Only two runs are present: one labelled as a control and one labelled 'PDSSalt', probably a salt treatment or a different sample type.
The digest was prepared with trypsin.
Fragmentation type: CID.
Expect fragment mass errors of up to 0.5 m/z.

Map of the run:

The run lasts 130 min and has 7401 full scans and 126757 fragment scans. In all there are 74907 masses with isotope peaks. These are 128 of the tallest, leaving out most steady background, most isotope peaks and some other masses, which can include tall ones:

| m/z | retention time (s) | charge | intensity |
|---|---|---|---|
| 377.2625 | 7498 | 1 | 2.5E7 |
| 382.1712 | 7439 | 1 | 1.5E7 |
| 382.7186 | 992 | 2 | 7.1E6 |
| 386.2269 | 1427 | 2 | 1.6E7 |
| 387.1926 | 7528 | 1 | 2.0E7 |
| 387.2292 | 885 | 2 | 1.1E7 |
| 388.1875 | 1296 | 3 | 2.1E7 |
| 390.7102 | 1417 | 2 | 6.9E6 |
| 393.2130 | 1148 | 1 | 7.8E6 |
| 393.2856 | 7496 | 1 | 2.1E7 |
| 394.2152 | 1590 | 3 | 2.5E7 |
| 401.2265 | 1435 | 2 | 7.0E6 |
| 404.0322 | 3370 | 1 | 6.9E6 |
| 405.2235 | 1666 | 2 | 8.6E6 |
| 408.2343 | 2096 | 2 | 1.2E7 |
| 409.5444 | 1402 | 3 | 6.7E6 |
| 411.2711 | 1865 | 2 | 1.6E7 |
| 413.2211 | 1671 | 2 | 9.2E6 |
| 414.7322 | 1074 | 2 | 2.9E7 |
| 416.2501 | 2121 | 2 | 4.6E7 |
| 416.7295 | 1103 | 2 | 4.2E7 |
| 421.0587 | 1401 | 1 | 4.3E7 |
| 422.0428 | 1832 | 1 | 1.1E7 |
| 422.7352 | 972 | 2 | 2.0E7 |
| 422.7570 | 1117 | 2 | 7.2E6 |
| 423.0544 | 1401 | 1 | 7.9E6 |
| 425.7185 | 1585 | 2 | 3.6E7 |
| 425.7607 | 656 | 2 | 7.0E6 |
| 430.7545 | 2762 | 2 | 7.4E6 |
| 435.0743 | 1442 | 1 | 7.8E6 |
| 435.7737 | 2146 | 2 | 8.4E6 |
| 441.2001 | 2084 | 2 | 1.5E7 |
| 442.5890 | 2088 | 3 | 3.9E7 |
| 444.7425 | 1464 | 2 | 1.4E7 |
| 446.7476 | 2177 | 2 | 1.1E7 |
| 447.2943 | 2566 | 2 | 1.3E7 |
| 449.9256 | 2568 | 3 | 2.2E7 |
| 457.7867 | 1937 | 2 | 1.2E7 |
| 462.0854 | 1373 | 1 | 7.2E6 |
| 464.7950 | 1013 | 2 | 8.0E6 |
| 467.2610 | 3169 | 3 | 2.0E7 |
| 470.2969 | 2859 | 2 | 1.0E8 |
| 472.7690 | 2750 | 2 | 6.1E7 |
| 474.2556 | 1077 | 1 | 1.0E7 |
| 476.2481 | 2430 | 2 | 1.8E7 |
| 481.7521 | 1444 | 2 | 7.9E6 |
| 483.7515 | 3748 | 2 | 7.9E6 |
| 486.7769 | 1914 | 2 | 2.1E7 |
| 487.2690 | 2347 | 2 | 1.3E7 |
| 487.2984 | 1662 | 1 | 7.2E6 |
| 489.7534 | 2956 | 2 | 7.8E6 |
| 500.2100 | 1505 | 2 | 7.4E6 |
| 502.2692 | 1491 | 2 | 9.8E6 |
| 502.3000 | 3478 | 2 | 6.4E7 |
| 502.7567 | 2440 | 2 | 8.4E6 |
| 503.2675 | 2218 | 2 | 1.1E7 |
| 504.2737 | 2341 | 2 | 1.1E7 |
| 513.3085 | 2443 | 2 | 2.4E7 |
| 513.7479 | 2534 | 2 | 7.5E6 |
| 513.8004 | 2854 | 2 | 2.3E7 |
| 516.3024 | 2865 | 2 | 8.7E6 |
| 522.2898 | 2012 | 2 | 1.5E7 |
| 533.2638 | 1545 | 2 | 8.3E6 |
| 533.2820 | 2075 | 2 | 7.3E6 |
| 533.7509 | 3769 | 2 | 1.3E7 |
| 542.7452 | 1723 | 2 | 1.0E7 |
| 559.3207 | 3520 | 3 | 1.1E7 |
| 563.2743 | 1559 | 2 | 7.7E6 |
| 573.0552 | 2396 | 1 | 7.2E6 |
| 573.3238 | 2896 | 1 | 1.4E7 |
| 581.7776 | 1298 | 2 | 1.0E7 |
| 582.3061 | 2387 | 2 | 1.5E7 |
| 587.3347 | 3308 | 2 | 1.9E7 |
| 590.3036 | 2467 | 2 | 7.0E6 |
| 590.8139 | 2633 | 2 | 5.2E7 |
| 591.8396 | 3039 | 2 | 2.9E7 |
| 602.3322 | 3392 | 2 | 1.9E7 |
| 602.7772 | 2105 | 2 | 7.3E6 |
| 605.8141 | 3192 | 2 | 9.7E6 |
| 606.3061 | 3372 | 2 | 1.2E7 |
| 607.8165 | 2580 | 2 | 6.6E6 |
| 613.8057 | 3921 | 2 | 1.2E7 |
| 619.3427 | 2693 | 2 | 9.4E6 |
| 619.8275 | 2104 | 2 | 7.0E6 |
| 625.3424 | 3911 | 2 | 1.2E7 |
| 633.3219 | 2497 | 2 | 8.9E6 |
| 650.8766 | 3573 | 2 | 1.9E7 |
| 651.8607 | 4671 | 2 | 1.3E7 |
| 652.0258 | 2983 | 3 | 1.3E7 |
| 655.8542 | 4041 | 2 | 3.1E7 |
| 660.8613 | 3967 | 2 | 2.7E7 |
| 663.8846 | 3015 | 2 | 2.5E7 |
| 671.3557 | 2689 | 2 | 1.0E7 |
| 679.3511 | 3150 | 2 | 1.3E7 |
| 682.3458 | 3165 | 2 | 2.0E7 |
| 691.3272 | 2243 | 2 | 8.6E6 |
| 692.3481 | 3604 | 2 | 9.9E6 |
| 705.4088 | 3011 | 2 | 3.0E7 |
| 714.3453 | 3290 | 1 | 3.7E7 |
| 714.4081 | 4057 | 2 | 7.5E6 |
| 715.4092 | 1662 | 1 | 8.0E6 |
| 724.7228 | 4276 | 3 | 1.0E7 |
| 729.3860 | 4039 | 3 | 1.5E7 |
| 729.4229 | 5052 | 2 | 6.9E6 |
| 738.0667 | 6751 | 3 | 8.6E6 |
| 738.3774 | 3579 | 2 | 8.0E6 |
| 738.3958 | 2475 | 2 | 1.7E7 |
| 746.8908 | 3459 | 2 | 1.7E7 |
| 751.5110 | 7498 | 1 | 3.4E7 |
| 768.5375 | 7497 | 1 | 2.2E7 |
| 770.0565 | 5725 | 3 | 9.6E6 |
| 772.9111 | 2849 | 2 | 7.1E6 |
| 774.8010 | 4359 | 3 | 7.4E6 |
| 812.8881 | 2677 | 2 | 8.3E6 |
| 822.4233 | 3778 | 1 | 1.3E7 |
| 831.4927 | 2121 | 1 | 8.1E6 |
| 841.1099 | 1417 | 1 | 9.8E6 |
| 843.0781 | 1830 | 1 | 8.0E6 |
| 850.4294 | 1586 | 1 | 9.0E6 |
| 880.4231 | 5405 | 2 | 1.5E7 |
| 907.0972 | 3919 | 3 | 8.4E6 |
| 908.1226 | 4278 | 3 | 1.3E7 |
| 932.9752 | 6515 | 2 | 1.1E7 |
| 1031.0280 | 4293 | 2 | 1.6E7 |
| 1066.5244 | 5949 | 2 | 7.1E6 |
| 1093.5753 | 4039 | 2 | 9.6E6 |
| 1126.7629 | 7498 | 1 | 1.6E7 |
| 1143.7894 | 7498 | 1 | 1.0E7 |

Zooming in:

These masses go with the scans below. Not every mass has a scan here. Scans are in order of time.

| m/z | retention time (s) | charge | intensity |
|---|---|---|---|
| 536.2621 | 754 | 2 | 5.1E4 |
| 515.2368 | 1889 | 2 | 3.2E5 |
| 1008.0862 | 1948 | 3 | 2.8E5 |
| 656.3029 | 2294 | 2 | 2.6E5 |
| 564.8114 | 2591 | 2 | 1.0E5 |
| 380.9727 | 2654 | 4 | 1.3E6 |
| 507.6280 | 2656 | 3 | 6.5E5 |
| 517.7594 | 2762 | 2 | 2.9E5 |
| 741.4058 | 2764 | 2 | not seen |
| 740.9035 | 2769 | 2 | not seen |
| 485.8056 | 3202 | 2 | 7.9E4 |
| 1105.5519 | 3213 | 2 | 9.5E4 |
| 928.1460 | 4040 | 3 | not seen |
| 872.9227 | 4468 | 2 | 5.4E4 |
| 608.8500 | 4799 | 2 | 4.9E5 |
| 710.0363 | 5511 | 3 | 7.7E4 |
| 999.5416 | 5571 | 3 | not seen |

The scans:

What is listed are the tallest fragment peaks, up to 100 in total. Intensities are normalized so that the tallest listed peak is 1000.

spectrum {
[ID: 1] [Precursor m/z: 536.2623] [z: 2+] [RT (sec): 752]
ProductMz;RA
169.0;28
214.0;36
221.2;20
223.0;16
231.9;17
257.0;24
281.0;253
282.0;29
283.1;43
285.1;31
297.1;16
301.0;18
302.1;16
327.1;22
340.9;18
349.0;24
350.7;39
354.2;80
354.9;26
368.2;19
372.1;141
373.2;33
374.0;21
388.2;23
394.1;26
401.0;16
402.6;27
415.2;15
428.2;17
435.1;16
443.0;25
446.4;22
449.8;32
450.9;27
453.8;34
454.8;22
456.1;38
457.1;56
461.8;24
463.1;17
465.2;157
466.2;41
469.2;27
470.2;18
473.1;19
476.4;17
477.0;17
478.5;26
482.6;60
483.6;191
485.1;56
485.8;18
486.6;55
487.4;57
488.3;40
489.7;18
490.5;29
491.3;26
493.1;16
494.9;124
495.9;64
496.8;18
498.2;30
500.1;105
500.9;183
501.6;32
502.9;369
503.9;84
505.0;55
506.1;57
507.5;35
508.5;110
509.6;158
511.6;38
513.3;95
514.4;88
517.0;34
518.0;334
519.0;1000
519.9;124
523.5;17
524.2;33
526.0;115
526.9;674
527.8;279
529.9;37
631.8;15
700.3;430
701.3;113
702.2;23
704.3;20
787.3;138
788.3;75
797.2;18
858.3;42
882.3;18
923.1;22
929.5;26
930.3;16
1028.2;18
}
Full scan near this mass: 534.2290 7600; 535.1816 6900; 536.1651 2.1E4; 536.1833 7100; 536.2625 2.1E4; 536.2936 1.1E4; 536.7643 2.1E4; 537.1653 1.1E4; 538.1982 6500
Putative peptide: AAAASPGGDGAAR (prob. 0.99)
Fragment annotation:
parent-H2O++	526.9
y(8)	700.3
y(12)++	500.9
y(11)++	465.2
b(5)	372.1
y(9)	787.3
b(7)	526.0
y(8) isotope	701.3
b(5)-H2O	354.2
y(9) isotope	788.3
y(10)	858.3
b(3)	214.0
b(5) isotope	373.2
b(4)	285.1
b(6)	469.2
y(11)	929.5
a(4)	257.0
y(11) isotope	930.3

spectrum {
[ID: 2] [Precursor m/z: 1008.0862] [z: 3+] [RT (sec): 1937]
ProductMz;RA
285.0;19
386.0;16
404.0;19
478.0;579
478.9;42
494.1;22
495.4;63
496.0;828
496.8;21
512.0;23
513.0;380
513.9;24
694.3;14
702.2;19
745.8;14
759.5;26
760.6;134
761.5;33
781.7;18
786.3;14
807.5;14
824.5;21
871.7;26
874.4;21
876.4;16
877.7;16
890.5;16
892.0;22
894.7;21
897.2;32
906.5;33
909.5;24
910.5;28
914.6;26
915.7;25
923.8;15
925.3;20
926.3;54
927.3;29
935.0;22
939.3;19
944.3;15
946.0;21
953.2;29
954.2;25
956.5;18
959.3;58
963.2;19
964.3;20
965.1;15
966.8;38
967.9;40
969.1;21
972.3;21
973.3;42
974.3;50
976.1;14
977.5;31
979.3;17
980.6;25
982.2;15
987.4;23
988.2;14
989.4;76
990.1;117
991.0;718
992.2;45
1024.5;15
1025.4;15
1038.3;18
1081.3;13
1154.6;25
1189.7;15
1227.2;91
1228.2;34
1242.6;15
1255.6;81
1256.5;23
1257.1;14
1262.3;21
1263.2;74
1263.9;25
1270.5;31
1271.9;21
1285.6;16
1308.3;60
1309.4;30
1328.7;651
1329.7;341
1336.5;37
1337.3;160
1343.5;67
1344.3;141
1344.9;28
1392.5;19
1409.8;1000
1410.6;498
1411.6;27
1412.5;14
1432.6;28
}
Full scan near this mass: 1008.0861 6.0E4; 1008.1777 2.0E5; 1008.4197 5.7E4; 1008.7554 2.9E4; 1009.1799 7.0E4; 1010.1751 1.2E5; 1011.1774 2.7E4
Putative peptide: unassigned

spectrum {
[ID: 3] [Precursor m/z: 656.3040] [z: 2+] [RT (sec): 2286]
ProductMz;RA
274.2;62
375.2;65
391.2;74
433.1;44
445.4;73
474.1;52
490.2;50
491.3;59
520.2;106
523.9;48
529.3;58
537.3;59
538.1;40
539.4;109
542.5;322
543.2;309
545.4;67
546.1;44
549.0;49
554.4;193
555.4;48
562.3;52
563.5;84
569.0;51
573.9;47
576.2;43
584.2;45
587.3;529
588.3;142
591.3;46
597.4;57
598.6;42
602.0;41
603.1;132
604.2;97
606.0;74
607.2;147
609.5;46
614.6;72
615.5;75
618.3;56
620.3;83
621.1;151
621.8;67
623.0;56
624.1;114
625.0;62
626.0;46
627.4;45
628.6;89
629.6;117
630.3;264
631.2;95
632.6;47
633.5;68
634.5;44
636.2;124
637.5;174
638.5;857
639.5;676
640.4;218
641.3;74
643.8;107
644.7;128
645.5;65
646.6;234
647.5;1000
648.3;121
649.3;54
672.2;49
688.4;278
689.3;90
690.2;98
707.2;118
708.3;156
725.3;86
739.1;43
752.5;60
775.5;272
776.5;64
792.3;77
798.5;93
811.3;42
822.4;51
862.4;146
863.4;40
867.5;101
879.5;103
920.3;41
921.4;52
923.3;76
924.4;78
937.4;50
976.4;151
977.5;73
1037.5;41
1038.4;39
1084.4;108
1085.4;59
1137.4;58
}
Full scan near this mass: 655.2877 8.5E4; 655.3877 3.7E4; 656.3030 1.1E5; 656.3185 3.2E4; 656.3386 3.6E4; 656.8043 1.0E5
Putative peptide: GFMNSSTPVTDR (prob. 0.99)
Fragment annotation:
parent-H2O++	647.5
y(5)	587.3
y(6)	688.4
y(7)	775.5
y(10)++	554.4
b(7)-NH3	708.3
y(9)	976.4
b(6)-NH3	607.2
y(8)	862.4
y(5) isotope	588.3
b(7)-H2O	707.2
b(6)	624.1
b(5)-NH3	520.2
y(6) isotope	689.3
b(7)	725.3
y(3)	391.2
y(9) isotope	977.5
y(7) isotope	776.5
b(6) isotope	625.0
b(5)	537.3
b(11)	1137.4
b(9)	921.4
b(8)	822.4
y(4)	490.2
b(4)-NH3	433.1
y(8) isotope	863.4

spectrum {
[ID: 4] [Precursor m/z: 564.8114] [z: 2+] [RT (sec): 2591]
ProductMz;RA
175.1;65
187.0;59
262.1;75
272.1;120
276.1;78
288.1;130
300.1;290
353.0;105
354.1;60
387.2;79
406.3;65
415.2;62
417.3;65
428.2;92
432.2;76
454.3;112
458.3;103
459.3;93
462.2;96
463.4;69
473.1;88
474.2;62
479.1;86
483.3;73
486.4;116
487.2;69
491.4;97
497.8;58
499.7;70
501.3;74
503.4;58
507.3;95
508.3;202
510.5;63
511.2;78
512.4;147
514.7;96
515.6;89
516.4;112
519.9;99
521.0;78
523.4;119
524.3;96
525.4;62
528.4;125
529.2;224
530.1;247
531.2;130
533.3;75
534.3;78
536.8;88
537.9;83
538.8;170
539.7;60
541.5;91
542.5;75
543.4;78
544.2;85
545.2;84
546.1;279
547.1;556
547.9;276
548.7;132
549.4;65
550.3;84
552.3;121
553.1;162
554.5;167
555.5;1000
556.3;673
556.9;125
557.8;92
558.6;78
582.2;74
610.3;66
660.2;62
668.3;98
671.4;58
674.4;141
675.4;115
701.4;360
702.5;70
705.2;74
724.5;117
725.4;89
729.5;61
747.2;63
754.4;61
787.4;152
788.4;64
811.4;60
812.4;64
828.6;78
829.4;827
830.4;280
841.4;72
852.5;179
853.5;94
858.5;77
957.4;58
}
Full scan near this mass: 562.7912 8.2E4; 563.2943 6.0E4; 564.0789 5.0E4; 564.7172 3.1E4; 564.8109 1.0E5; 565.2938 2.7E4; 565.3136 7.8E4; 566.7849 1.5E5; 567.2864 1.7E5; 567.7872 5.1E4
Putative peptide: LWQNEAVIR (prob. 0.98)
Fragment annotation:
parent-H2O++	555.5
y(7)	829.4
y(6)	701.4
b(2)	300.1
y(7) isotope	830.4
y(8)++	508.3
y(2)	288.1
a(2)	272.1
y(4)	458.3
b(3)	428.2
y(3)	387.2
b(7)	841.4
y(6) isotope	702.5
y(1)	175.1
y(7)-NH3	812.4
y(7)-H2O	811.4
b(5)	671.4

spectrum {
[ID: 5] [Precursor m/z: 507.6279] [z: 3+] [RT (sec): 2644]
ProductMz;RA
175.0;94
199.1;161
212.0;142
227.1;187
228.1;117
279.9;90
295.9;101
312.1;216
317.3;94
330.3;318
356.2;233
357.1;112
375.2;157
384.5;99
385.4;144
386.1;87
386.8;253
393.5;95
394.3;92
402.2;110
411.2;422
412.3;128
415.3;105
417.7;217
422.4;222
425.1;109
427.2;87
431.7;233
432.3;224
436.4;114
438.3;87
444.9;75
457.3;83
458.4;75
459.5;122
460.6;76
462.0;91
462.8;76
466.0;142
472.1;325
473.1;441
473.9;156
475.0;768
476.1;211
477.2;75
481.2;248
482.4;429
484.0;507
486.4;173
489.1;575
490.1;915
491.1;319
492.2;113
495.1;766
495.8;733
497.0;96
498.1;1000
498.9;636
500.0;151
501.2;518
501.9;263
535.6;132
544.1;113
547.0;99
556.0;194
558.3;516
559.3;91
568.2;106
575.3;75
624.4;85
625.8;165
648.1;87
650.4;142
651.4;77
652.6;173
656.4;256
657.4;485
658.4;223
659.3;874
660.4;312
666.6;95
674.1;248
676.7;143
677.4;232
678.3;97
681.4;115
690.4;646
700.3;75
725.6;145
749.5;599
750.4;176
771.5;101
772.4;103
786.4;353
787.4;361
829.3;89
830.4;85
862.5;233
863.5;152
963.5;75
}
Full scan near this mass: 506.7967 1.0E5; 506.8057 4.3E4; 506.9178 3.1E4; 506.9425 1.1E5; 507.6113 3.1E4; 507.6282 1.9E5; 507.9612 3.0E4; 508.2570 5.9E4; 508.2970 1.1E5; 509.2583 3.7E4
Putative peptide: APIRPDVITFVHR (prob. 0.99)
Fragment annotation:
y(5)	659.3
b(7)	749.5
y(4)	558.3
y(12)+++	484.0
b(9)++	482.4
y(3)	411.2
y(5) isotope	660.4
parent-H2O+++	501.9
y(6)++	386.8
b(12)++	674.1
b(8)	862.5
b(8)++	431.7
y(2)	312.1
b(10)++	556.0
b(7) isotope	750.4
b(7)++	375.2
b(8) isotope	863.5
y(12)++	725.6
b(6)	650.4
y(3) isotope	412.3
y(7)++	436.4
y(6)	772.4
y(1)	175.0
y(4) isotope	559.3
b(4)	438.3
b(6) isotope	651.4
b(9)	963.5

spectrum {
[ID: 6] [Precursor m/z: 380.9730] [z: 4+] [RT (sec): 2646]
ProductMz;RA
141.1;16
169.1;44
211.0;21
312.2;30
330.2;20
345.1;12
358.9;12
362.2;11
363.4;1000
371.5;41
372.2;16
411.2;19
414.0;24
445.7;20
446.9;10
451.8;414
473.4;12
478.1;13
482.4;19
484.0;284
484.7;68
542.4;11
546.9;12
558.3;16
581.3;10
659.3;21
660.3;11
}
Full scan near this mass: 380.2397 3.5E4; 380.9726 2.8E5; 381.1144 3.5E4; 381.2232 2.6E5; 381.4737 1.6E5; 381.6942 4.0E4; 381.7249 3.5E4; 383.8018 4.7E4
The same neutral mass as scan 5, at another charge and at about the same time. Shared peaks include that scan's y(2), y(5) and y(12)+++.
Putative peptide: APIRPDVITFVHR (prob. 0.99)
Fragment annotation:
y(11)+++	451.8
y(12)+++	484.0
b(2)	169.1
y(2)	312.2
y(10)+++	414.0
y(5)	659.3
y(5) isotope	660.3

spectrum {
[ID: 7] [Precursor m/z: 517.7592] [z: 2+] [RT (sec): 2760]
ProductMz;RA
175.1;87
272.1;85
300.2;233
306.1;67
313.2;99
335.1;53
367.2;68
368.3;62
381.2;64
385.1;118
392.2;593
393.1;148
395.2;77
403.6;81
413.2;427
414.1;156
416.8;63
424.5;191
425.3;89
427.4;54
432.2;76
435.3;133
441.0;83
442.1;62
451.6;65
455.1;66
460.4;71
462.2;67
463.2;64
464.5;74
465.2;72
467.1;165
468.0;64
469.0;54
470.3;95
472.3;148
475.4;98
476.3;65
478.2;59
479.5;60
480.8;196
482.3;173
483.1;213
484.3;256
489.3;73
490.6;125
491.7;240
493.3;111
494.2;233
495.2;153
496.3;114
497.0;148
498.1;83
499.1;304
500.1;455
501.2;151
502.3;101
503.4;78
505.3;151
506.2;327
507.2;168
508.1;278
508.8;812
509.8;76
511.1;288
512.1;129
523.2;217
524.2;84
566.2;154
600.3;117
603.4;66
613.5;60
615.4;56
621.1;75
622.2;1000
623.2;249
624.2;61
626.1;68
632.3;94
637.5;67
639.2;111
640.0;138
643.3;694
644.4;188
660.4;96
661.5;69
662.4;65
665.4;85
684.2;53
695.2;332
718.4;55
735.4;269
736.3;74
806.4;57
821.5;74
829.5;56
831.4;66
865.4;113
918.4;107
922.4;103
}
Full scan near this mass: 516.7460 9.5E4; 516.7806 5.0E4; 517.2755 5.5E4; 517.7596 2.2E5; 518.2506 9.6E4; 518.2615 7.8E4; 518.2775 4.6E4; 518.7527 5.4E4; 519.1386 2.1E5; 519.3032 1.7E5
Putative peptide: ADLLVMGC[Carbamidomethyl]R (prob. 0.99)
Fragment annotation:
y(5)	622.2
parent-H2O++	508.8
b(6)	643.3
y(3)	392.2
b(4)	413.2
y(4)-NH3	506.2
y(6)	735.4
y(5) isotope	623.2
b(3)	300.2
b(5)-H2O	494.2
y(4)	523.2
b(6) isotope	644.4
y(8)++	482.3
b(4) isotope	414.1
y(3) isotope	393.1
y(1)	175.1
a(3)	272.1
y(4) isotope	524.2
b(4)-H2O	395.2
y(6) isotope	736.3
y(7)-NH3	831.4
y(6)-NH3	718.4
y(2)	335.1

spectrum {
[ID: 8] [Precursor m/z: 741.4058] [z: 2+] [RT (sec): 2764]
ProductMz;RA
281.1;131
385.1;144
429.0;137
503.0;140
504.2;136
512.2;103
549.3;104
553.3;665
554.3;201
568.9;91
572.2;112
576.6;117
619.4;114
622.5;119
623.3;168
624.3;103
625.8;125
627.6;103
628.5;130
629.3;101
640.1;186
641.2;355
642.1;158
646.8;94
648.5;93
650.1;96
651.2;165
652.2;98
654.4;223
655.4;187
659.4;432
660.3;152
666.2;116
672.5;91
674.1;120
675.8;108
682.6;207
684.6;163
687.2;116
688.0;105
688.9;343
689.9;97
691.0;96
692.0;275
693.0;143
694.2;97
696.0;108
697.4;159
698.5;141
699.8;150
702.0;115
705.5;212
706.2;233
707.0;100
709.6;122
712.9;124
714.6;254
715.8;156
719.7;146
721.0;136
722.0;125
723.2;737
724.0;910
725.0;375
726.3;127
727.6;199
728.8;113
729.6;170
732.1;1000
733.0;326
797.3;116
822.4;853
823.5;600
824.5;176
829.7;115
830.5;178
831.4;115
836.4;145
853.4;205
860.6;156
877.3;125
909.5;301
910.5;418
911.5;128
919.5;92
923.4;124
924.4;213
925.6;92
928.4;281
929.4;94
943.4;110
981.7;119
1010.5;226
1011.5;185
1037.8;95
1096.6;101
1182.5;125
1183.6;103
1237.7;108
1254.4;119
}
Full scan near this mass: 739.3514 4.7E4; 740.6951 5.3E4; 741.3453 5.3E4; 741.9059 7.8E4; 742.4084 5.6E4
Putative peptide: LLDETSPATPAPIR isolated at M+1 (prob. 0.99)
Fragment annotation:
parent-H2O++	732.1
y(8)	822.4
y(5)	553.3
b(6)	659.4
b(9)-H2O	910.5
b(6)-H2O	641.2
y(9)	909.5
b(9)	928.4
y(10)	1010.5
y(6)	654.4
y(10) isotope	1011.5
b(6)-H2O isotope	642.1
b(6) isotope	660.3
y(3)	385.1
b(9)-H2O isotope	911.5
b(5)	572.2
b(11)	1096.6
b(9) isotope	929.4

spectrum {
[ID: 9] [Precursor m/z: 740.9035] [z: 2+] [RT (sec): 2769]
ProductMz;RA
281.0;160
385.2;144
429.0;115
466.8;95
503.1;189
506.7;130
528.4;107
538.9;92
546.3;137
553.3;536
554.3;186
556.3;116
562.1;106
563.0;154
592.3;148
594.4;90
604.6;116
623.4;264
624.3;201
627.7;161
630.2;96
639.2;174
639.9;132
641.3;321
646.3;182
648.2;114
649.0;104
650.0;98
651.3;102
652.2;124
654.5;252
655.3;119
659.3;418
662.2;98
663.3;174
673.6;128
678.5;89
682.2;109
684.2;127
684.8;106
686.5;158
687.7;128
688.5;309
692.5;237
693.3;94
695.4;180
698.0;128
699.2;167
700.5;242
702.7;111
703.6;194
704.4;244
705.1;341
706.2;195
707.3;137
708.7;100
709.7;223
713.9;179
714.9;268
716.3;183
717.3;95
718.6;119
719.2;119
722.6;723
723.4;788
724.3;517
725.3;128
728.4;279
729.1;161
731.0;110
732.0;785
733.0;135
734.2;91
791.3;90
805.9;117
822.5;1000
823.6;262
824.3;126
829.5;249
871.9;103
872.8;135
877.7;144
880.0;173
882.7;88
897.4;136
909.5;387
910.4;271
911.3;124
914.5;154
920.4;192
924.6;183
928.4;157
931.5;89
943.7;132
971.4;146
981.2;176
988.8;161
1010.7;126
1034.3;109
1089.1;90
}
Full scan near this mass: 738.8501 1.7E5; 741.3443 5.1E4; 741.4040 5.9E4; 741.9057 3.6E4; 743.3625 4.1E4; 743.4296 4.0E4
Putative peptide: LLDETSPATPAPIR (prob. 0.99)
Fragment annotation:
y(8)	822.5
parent-H2O++	732.0
y(5)	553.3
b(6)	659.3
y(9)	909.5
b(6)-H2O	641.3
y(8) isotope	823.6
y(6)	654.5
b(9)	928.4
y(3)	385.2
y(6) isotope	655.3

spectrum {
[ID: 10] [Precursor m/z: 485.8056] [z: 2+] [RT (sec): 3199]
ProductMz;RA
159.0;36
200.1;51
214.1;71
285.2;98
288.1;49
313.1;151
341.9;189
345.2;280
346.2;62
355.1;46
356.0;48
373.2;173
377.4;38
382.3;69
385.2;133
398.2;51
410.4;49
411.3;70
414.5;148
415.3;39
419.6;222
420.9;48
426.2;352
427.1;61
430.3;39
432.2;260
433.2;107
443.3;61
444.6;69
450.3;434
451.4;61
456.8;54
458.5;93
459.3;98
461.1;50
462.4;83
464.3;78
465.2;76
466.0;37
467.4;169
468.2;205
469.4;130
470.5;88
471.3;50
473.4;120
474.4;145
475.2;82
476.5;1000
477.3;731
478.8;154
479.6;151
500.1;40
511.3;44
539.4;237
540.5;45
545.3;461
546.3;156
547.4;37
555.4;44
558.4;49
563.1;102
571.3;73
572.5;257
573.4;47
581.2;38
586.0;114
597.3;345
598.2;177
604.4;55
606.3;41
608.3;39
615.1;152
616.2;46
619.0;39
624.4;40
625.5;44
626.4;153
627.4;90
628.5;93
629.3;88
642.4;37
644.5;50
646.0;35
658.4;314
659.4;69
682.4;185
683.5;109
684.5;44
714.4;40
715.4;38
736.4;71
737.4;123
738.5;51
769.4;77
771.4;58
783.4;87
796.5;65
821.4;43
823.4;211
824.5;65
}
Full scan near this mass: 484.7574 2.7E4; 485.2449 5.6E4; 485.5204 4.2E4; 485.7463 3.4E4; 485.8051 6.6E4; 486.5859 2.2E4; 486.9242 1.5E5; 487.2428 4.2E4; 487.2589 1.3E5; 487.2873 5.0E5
Putative peptide: AGALLLSGLR (prob. 0.99)
Fragment annotation:
parent-H2O++	476.5
y(5)	545.3
y(9)++	450.3
b(5)	426.2
y(6)	658.4
y(3)	345.2
y(4)	432.2
b(6)	539.4
y(5) isotope	546.3
b(7)	626.4
b(4)	313.1
a(4)	285.2
y(6) isotope	659.4
b(9)	796.5
b(5) isotope	427.1
y(7)	771.4
b(3)	200.1
y(2)	288.1
b(6) isotope	540.5
b(7)-H2O	608.3

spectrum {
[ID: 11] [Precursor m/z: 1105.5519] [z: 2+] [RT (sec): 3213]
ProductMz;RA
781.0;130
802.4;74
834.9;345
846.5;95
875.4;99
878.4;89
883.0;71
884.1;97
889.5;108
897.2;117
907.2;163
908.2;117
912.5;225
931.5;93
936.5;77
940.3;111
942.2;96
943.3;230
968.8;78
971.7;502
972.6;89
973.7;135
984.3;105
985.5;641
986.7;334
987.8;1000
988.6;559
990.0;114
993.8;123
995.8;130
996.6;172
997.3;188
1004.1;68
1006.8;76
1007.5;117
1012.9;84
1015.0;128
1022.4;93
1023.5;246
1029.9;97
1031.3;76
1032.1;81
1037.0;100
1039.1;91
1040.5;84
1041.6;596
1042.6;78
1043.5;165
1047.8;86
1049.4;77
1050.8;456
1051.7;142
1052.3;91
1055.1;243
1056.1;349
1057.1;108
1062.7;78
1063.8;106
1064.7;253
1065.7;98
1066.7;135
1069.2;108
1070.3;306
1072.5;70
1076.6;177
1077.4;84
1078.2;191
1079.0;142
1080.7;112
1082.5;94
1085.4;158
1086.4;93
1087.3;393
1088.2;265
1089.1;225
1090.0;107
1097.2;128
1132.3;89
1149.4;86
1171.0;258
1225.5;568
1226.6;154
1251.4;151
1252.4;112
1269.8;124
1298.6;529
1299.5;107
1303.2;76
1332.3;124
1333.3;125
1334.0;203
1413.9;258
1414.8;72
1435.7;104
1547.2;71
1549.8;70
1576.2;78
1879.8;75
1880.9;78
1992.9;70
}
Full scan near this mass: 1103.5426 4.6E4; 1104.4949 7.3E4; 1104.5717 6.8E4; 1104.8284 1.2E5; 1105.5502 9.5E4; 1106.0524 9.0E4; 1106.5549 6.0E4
Putative peptide: YIIEAANHPTDPEADEILAK (prob. 0.90)
Fragment annotation:
y(9)	985.5
b(11)	1225.5
y(12)	1298.6
b(8)	912.5
b(11) isotope	1226.6
y(12) isotope	1299.5
y(13)	1435.7
y(16)++	846.5
y(10)-H2O or a(10)	1082.5
b(17) isotope	1880.9
b(17)	1879.8
b(18)	1992.9
y(14)	1549.8

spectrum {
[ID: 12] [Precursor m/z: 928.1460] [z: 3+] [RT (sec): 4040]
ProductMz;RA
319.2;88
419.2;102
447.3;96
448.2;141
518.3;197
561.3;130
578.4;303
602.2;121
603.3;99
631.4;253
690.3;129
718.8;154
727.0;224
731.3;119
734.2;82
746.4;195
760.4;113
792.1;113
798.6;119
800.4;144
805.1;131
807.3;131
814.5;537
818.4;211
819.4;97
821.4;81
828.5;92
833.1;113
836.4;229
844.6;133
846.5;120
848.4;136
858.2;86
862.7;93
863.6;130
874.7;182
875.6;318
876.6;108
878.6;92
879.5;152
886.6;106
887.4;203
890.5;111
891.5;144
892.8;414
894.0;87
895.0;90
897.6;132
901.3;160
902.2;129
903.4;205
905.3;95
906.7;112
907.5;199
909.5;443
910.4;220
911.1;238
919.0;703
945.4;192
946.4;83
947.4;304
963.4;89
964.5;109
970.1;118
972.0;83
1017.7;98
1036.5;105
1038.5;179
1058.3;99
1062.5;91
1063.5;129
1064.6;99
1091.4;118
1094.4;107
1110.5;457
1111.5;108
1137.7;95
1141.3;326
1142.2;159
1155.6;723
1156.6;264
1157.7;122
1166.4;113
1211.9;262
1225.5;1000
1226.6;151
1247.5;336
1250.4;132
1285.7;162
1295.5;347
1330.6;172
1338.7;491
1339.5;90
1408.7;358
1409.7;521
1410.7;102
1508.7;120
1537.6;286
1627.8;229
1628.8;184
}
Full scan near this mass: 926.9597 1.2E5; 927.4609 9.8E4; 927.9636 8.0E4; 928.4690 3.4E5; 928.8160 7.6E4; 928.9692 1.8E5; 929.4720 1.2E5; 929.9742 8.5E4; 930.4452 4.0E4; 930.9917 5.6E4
Putative peptide: VLTVLNEASC[Carbamidomethyl]KDPAEPLTLEQIADR (prob. 0.99)
Fragment annotation:
y(10)	1155.6
b(15)++	814.5
b(9)-H2O	909.5
b(23)++	1247.5
y(10)++	578.4
y(10) isotope	1156.6
b(22)++	1211.9
b(15)	1627.8
y(13)++	727.0
b(9)-H2O isotope	910.4
y(8)	945.4
b(15) isotope	1628.8
b(12)	1330.6
y(23)++	1285.7
y(15)++	848.4
y(7)	844.6
y(5)	602.2
y(6)	731.3
b(18)++	970.1
b(20)++	1091.4
b(19)-H2O++	1017.7
y(10)-H2O	1137.7
y(17)++	972.0
y(8) isotope	946.4

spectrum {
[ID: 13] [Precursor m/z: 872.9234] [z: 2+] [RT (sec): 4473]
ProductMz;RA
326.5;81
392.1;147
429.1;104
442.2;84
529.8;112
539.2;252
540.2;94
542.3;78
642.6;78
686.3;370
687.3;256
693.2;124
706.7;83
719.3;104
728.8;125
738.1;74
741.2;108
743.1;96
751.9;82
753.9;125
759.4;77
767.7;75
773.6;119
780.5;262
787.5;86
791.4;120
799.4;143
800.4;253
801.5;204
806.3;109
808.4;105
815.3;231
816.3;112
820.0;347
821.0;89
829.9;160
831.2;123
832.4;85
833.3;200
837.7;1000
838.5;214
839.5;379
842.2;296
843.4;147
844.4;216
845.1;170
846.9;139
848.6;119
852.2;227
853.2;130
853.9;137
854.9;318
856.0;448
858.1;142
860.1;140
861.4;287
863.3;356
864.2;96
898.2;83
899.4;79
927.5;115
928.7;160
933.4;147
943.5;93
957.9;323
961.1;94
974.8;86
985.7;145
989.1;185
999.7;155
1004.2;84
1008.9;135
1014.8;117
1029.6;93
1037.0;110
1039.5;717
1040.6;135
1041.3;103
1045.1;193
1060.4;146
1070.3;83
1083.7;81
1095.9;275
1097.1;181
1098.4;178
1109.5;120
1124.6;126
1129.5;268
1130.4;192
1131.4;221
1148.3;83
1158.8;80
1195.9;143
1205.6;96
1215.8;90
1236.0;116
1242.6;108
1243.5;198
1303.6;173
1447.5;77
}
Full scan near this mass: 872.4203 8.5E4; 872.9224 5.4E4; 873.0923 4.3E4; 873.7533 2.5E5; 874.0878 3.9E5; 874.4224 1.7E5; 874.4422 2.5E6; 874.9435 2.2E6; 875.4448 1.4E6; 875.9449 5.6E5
Putative peptide: ESGVELGSSVLFFGC[Carbamidomethyl]R isolated at M+1 (prob. 0.90)
Fragment annotation:
y(5)	686.3
parent-H2O++	863.3
y(10)	1129.5
y(4)	539.2
y(10) isotope	1130.4
y(3)	392.1
y(6)	799.4
b(10)-H2O	927.5
b(8)-H2O	741.2
y(11)	1242.6
b(12)	1205.6
y(4) isotope	540.2
b(8)	759.4

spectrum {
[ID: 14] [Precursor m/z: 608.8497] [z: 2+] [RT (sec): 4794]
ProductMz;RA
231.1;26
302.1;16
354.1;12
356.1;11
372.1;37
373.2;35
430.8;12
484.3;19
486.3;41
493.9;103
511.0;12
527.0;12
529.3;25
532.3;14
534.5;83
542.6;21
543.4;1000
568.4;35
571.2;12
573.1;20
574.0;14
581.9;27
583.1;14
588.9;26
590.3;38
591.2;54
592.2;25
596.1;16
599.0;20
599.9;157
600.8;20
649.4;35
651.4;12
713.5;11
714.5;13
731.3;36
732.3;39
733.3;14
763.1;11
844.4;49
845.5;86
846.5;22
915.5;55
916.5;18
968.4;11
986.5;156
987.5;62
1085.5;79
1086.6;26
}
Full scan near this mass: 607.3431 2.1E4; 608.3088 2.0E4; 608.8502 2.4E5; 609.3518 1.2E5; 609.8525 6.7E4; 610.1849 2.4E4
Putative peptide: VGSGAPVYLAAVL (prob. 0.99)
Fragment annotation:
parent-H2O++	599.9
b(11)	986.5
y(8)	845.5
b(12)	1085.5
b(11) isotope	987.5
b(10)	915.5
b(9)	844.4
y(5)	486.3
b(5)	372.1
b(8)	731.3
b(7)	568.4
y(4)	373.2
y(6)	649.4
y(2)	231.1
b(12) isotope	1086.6
y(8) isotope	846.5
y(3)	302.1

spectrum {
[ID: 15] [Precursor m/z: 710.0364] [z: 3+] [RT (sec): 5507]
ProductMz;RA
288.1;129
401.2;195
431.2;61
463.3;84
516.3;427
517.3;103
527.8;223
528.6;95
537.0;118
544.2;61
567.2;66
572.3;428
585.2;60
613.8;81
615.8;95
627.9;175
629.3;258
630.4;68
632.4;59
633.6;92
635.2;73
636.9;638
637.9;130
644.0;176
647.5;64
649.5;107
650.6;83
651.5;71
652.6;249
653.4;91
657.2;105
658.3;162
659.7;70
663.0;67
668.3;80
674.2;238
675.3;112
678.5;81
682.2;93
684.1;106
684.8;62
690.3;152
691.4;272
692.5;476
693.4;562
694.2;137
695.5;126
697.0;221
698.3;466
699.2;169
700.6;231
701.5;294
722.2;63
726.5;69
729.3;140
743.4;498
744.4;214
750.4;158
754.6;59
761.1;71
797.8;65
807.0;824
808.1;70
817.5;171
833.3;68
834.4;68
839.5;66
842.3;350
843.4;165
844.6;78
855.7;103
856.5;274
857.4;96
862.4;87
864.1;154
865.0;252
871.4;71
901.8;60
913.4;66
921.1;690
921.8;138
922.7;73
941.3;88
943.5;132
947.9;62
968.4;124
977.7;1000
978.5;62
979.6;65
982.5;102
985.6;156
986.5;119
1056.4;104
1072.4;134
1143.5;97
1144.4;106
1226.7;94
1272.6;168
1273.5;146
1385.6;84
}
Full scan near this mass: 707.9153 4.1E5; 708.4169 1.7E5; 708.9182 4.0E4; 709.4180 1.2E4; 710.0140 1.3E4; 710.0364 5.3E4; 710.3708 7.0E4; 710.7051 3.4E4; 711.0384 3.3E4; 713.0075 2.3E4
Putative peptide: NPSADMLLTEAELNLDLIR (prob. 0.99)
Fragment annotation:
b(18)++	977.7
b(15)++	807.0
b(17)++	921.1
b(12)++	636.9
b(13)++	693.4
y(6)	743.4
b(11)++	572.3
y(4)	516.3
b(8)	842.3
y(7)	856.5
y(5)	629.3
y(12)++	700.6
b(10)-H2O++	527.8
y(6) isotope	744.4
y(3)	401.2
y(11)++	644.0
b(12)-H2O++	627.9
b(12)	1272.6
b(8) isotope	843.4
b(14)++	750.4
y(8)	985.6
b(12) isotope	1273.5
b(7)	729.3
b(10)	1072.4
b(9)	943.5
y(2)	288.1
y(8)-NH3 or b(18)-H2O++	968.4
y(8) isotope	986.5
b(10)++	537.0
y(9)	1056.4
y(4) isotope	517.3
b(11)	1143.5
y(7) isotope	857.4
b(9)-H2O++	463.3
b(13)	1385.6
y(6)-NH3	726.5
y(5) isotope	630.4
y(7)-NH3	839.5
b(15)-H2O++	797.8

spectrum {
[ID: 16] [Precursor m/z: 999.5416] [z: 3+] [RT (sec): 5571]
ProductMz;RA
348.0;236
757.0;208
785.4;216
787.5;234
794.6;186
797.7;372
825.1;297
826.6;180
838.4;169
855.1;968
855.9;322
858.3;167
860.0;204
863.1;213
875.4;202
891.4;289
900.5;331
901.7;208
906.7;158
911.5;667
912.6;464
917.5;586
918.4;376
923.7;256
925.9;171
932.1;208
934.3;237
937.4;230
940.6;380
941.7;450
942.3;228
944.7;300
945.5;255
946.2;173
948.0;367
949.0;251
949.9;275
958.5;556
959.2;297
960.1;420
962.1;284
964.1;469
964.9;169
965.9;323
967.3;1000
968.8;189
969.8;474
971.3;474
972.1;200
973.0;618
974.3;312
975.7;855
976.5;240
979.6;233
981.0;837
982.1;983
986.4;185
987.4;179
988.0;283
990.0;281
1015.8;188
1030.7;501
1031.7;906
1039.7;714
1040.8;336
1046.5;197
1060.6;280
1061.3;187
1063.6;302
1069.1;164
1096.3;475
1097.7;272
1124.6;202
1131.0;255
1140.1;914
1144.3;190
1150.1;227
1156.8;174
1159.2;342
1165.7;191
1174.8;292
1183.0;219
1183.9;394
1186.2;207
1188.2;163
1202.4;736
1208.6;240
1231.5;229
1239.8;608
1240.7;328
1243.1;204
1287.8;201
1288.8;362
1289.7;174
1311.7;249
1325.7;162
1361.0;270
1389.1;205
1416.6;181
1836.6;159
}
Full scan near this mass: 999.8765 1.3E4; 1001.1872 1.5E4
Putative peptide: TAVFVLSSLQQIDPTAGQVAALVLC[Carbamidomethyl]HTR isolated at M+1 (prob. 0.99)
Fragment annotation:
y(16)++	855.1
y(21)++ or y(10)	1140.1
y(18)++	975.7
y(19)++	1039.7
y(17)++	911.5
y(23)++	1239.8
y(20)++	1096.3
y(8)	969.8
y(15)++	797.7
y(27)+++	965.9
b(26)++	1361.0
y(21)-H2O++	1131.0
y(26)+++	942.3
y(6)	785.4
b(12)	1287.8
b(11)-H2O	1156.8

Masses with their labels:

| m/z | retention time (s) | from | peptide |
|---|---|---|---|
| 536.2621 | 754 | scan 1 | AAAASPGGDGAAR |
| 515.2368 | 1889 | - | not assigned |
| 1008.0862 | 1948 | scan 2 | not assigned |
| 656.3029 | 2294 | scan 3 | GFMNSSTPVTDR |
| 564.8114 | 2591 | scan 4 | LWQNEAVIR |
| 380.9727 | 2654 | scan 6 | APIRPDVITFVHR |
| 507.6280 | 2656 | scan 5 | APIRPDVITFVHR |
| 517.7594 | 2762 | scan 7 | ADLLVMGC[Carbamidomethyl]R |
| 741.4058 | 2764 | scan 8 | LLDETSPATPAPIR isolated at M+1 |
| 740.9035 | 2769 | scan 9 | LLDETSPATPAPIR |
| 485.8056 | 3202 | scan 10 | AGALLLSGLR |
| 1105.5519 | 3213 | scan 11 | YIIEAANHPTDPEADEILAK |
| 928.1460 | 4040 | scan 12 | VLTVLNEASC[Carbamidomethyl]KDPAEPLTLEQIADR |
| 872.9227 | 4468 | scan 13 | ESGVELGSSVLFFGC[Carbamidomethyl]R isolated at M+1 |
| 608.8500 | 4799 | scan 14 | VGSGAPVYLAAVL |
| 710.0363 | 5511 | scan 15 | NPSADMLLTEAELNLDLIR |
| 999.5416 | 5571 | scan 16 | TAVFVLSSLQQIDPTAGQVAALVLC[Carbamidomethyl]HTR isolated at M+1 |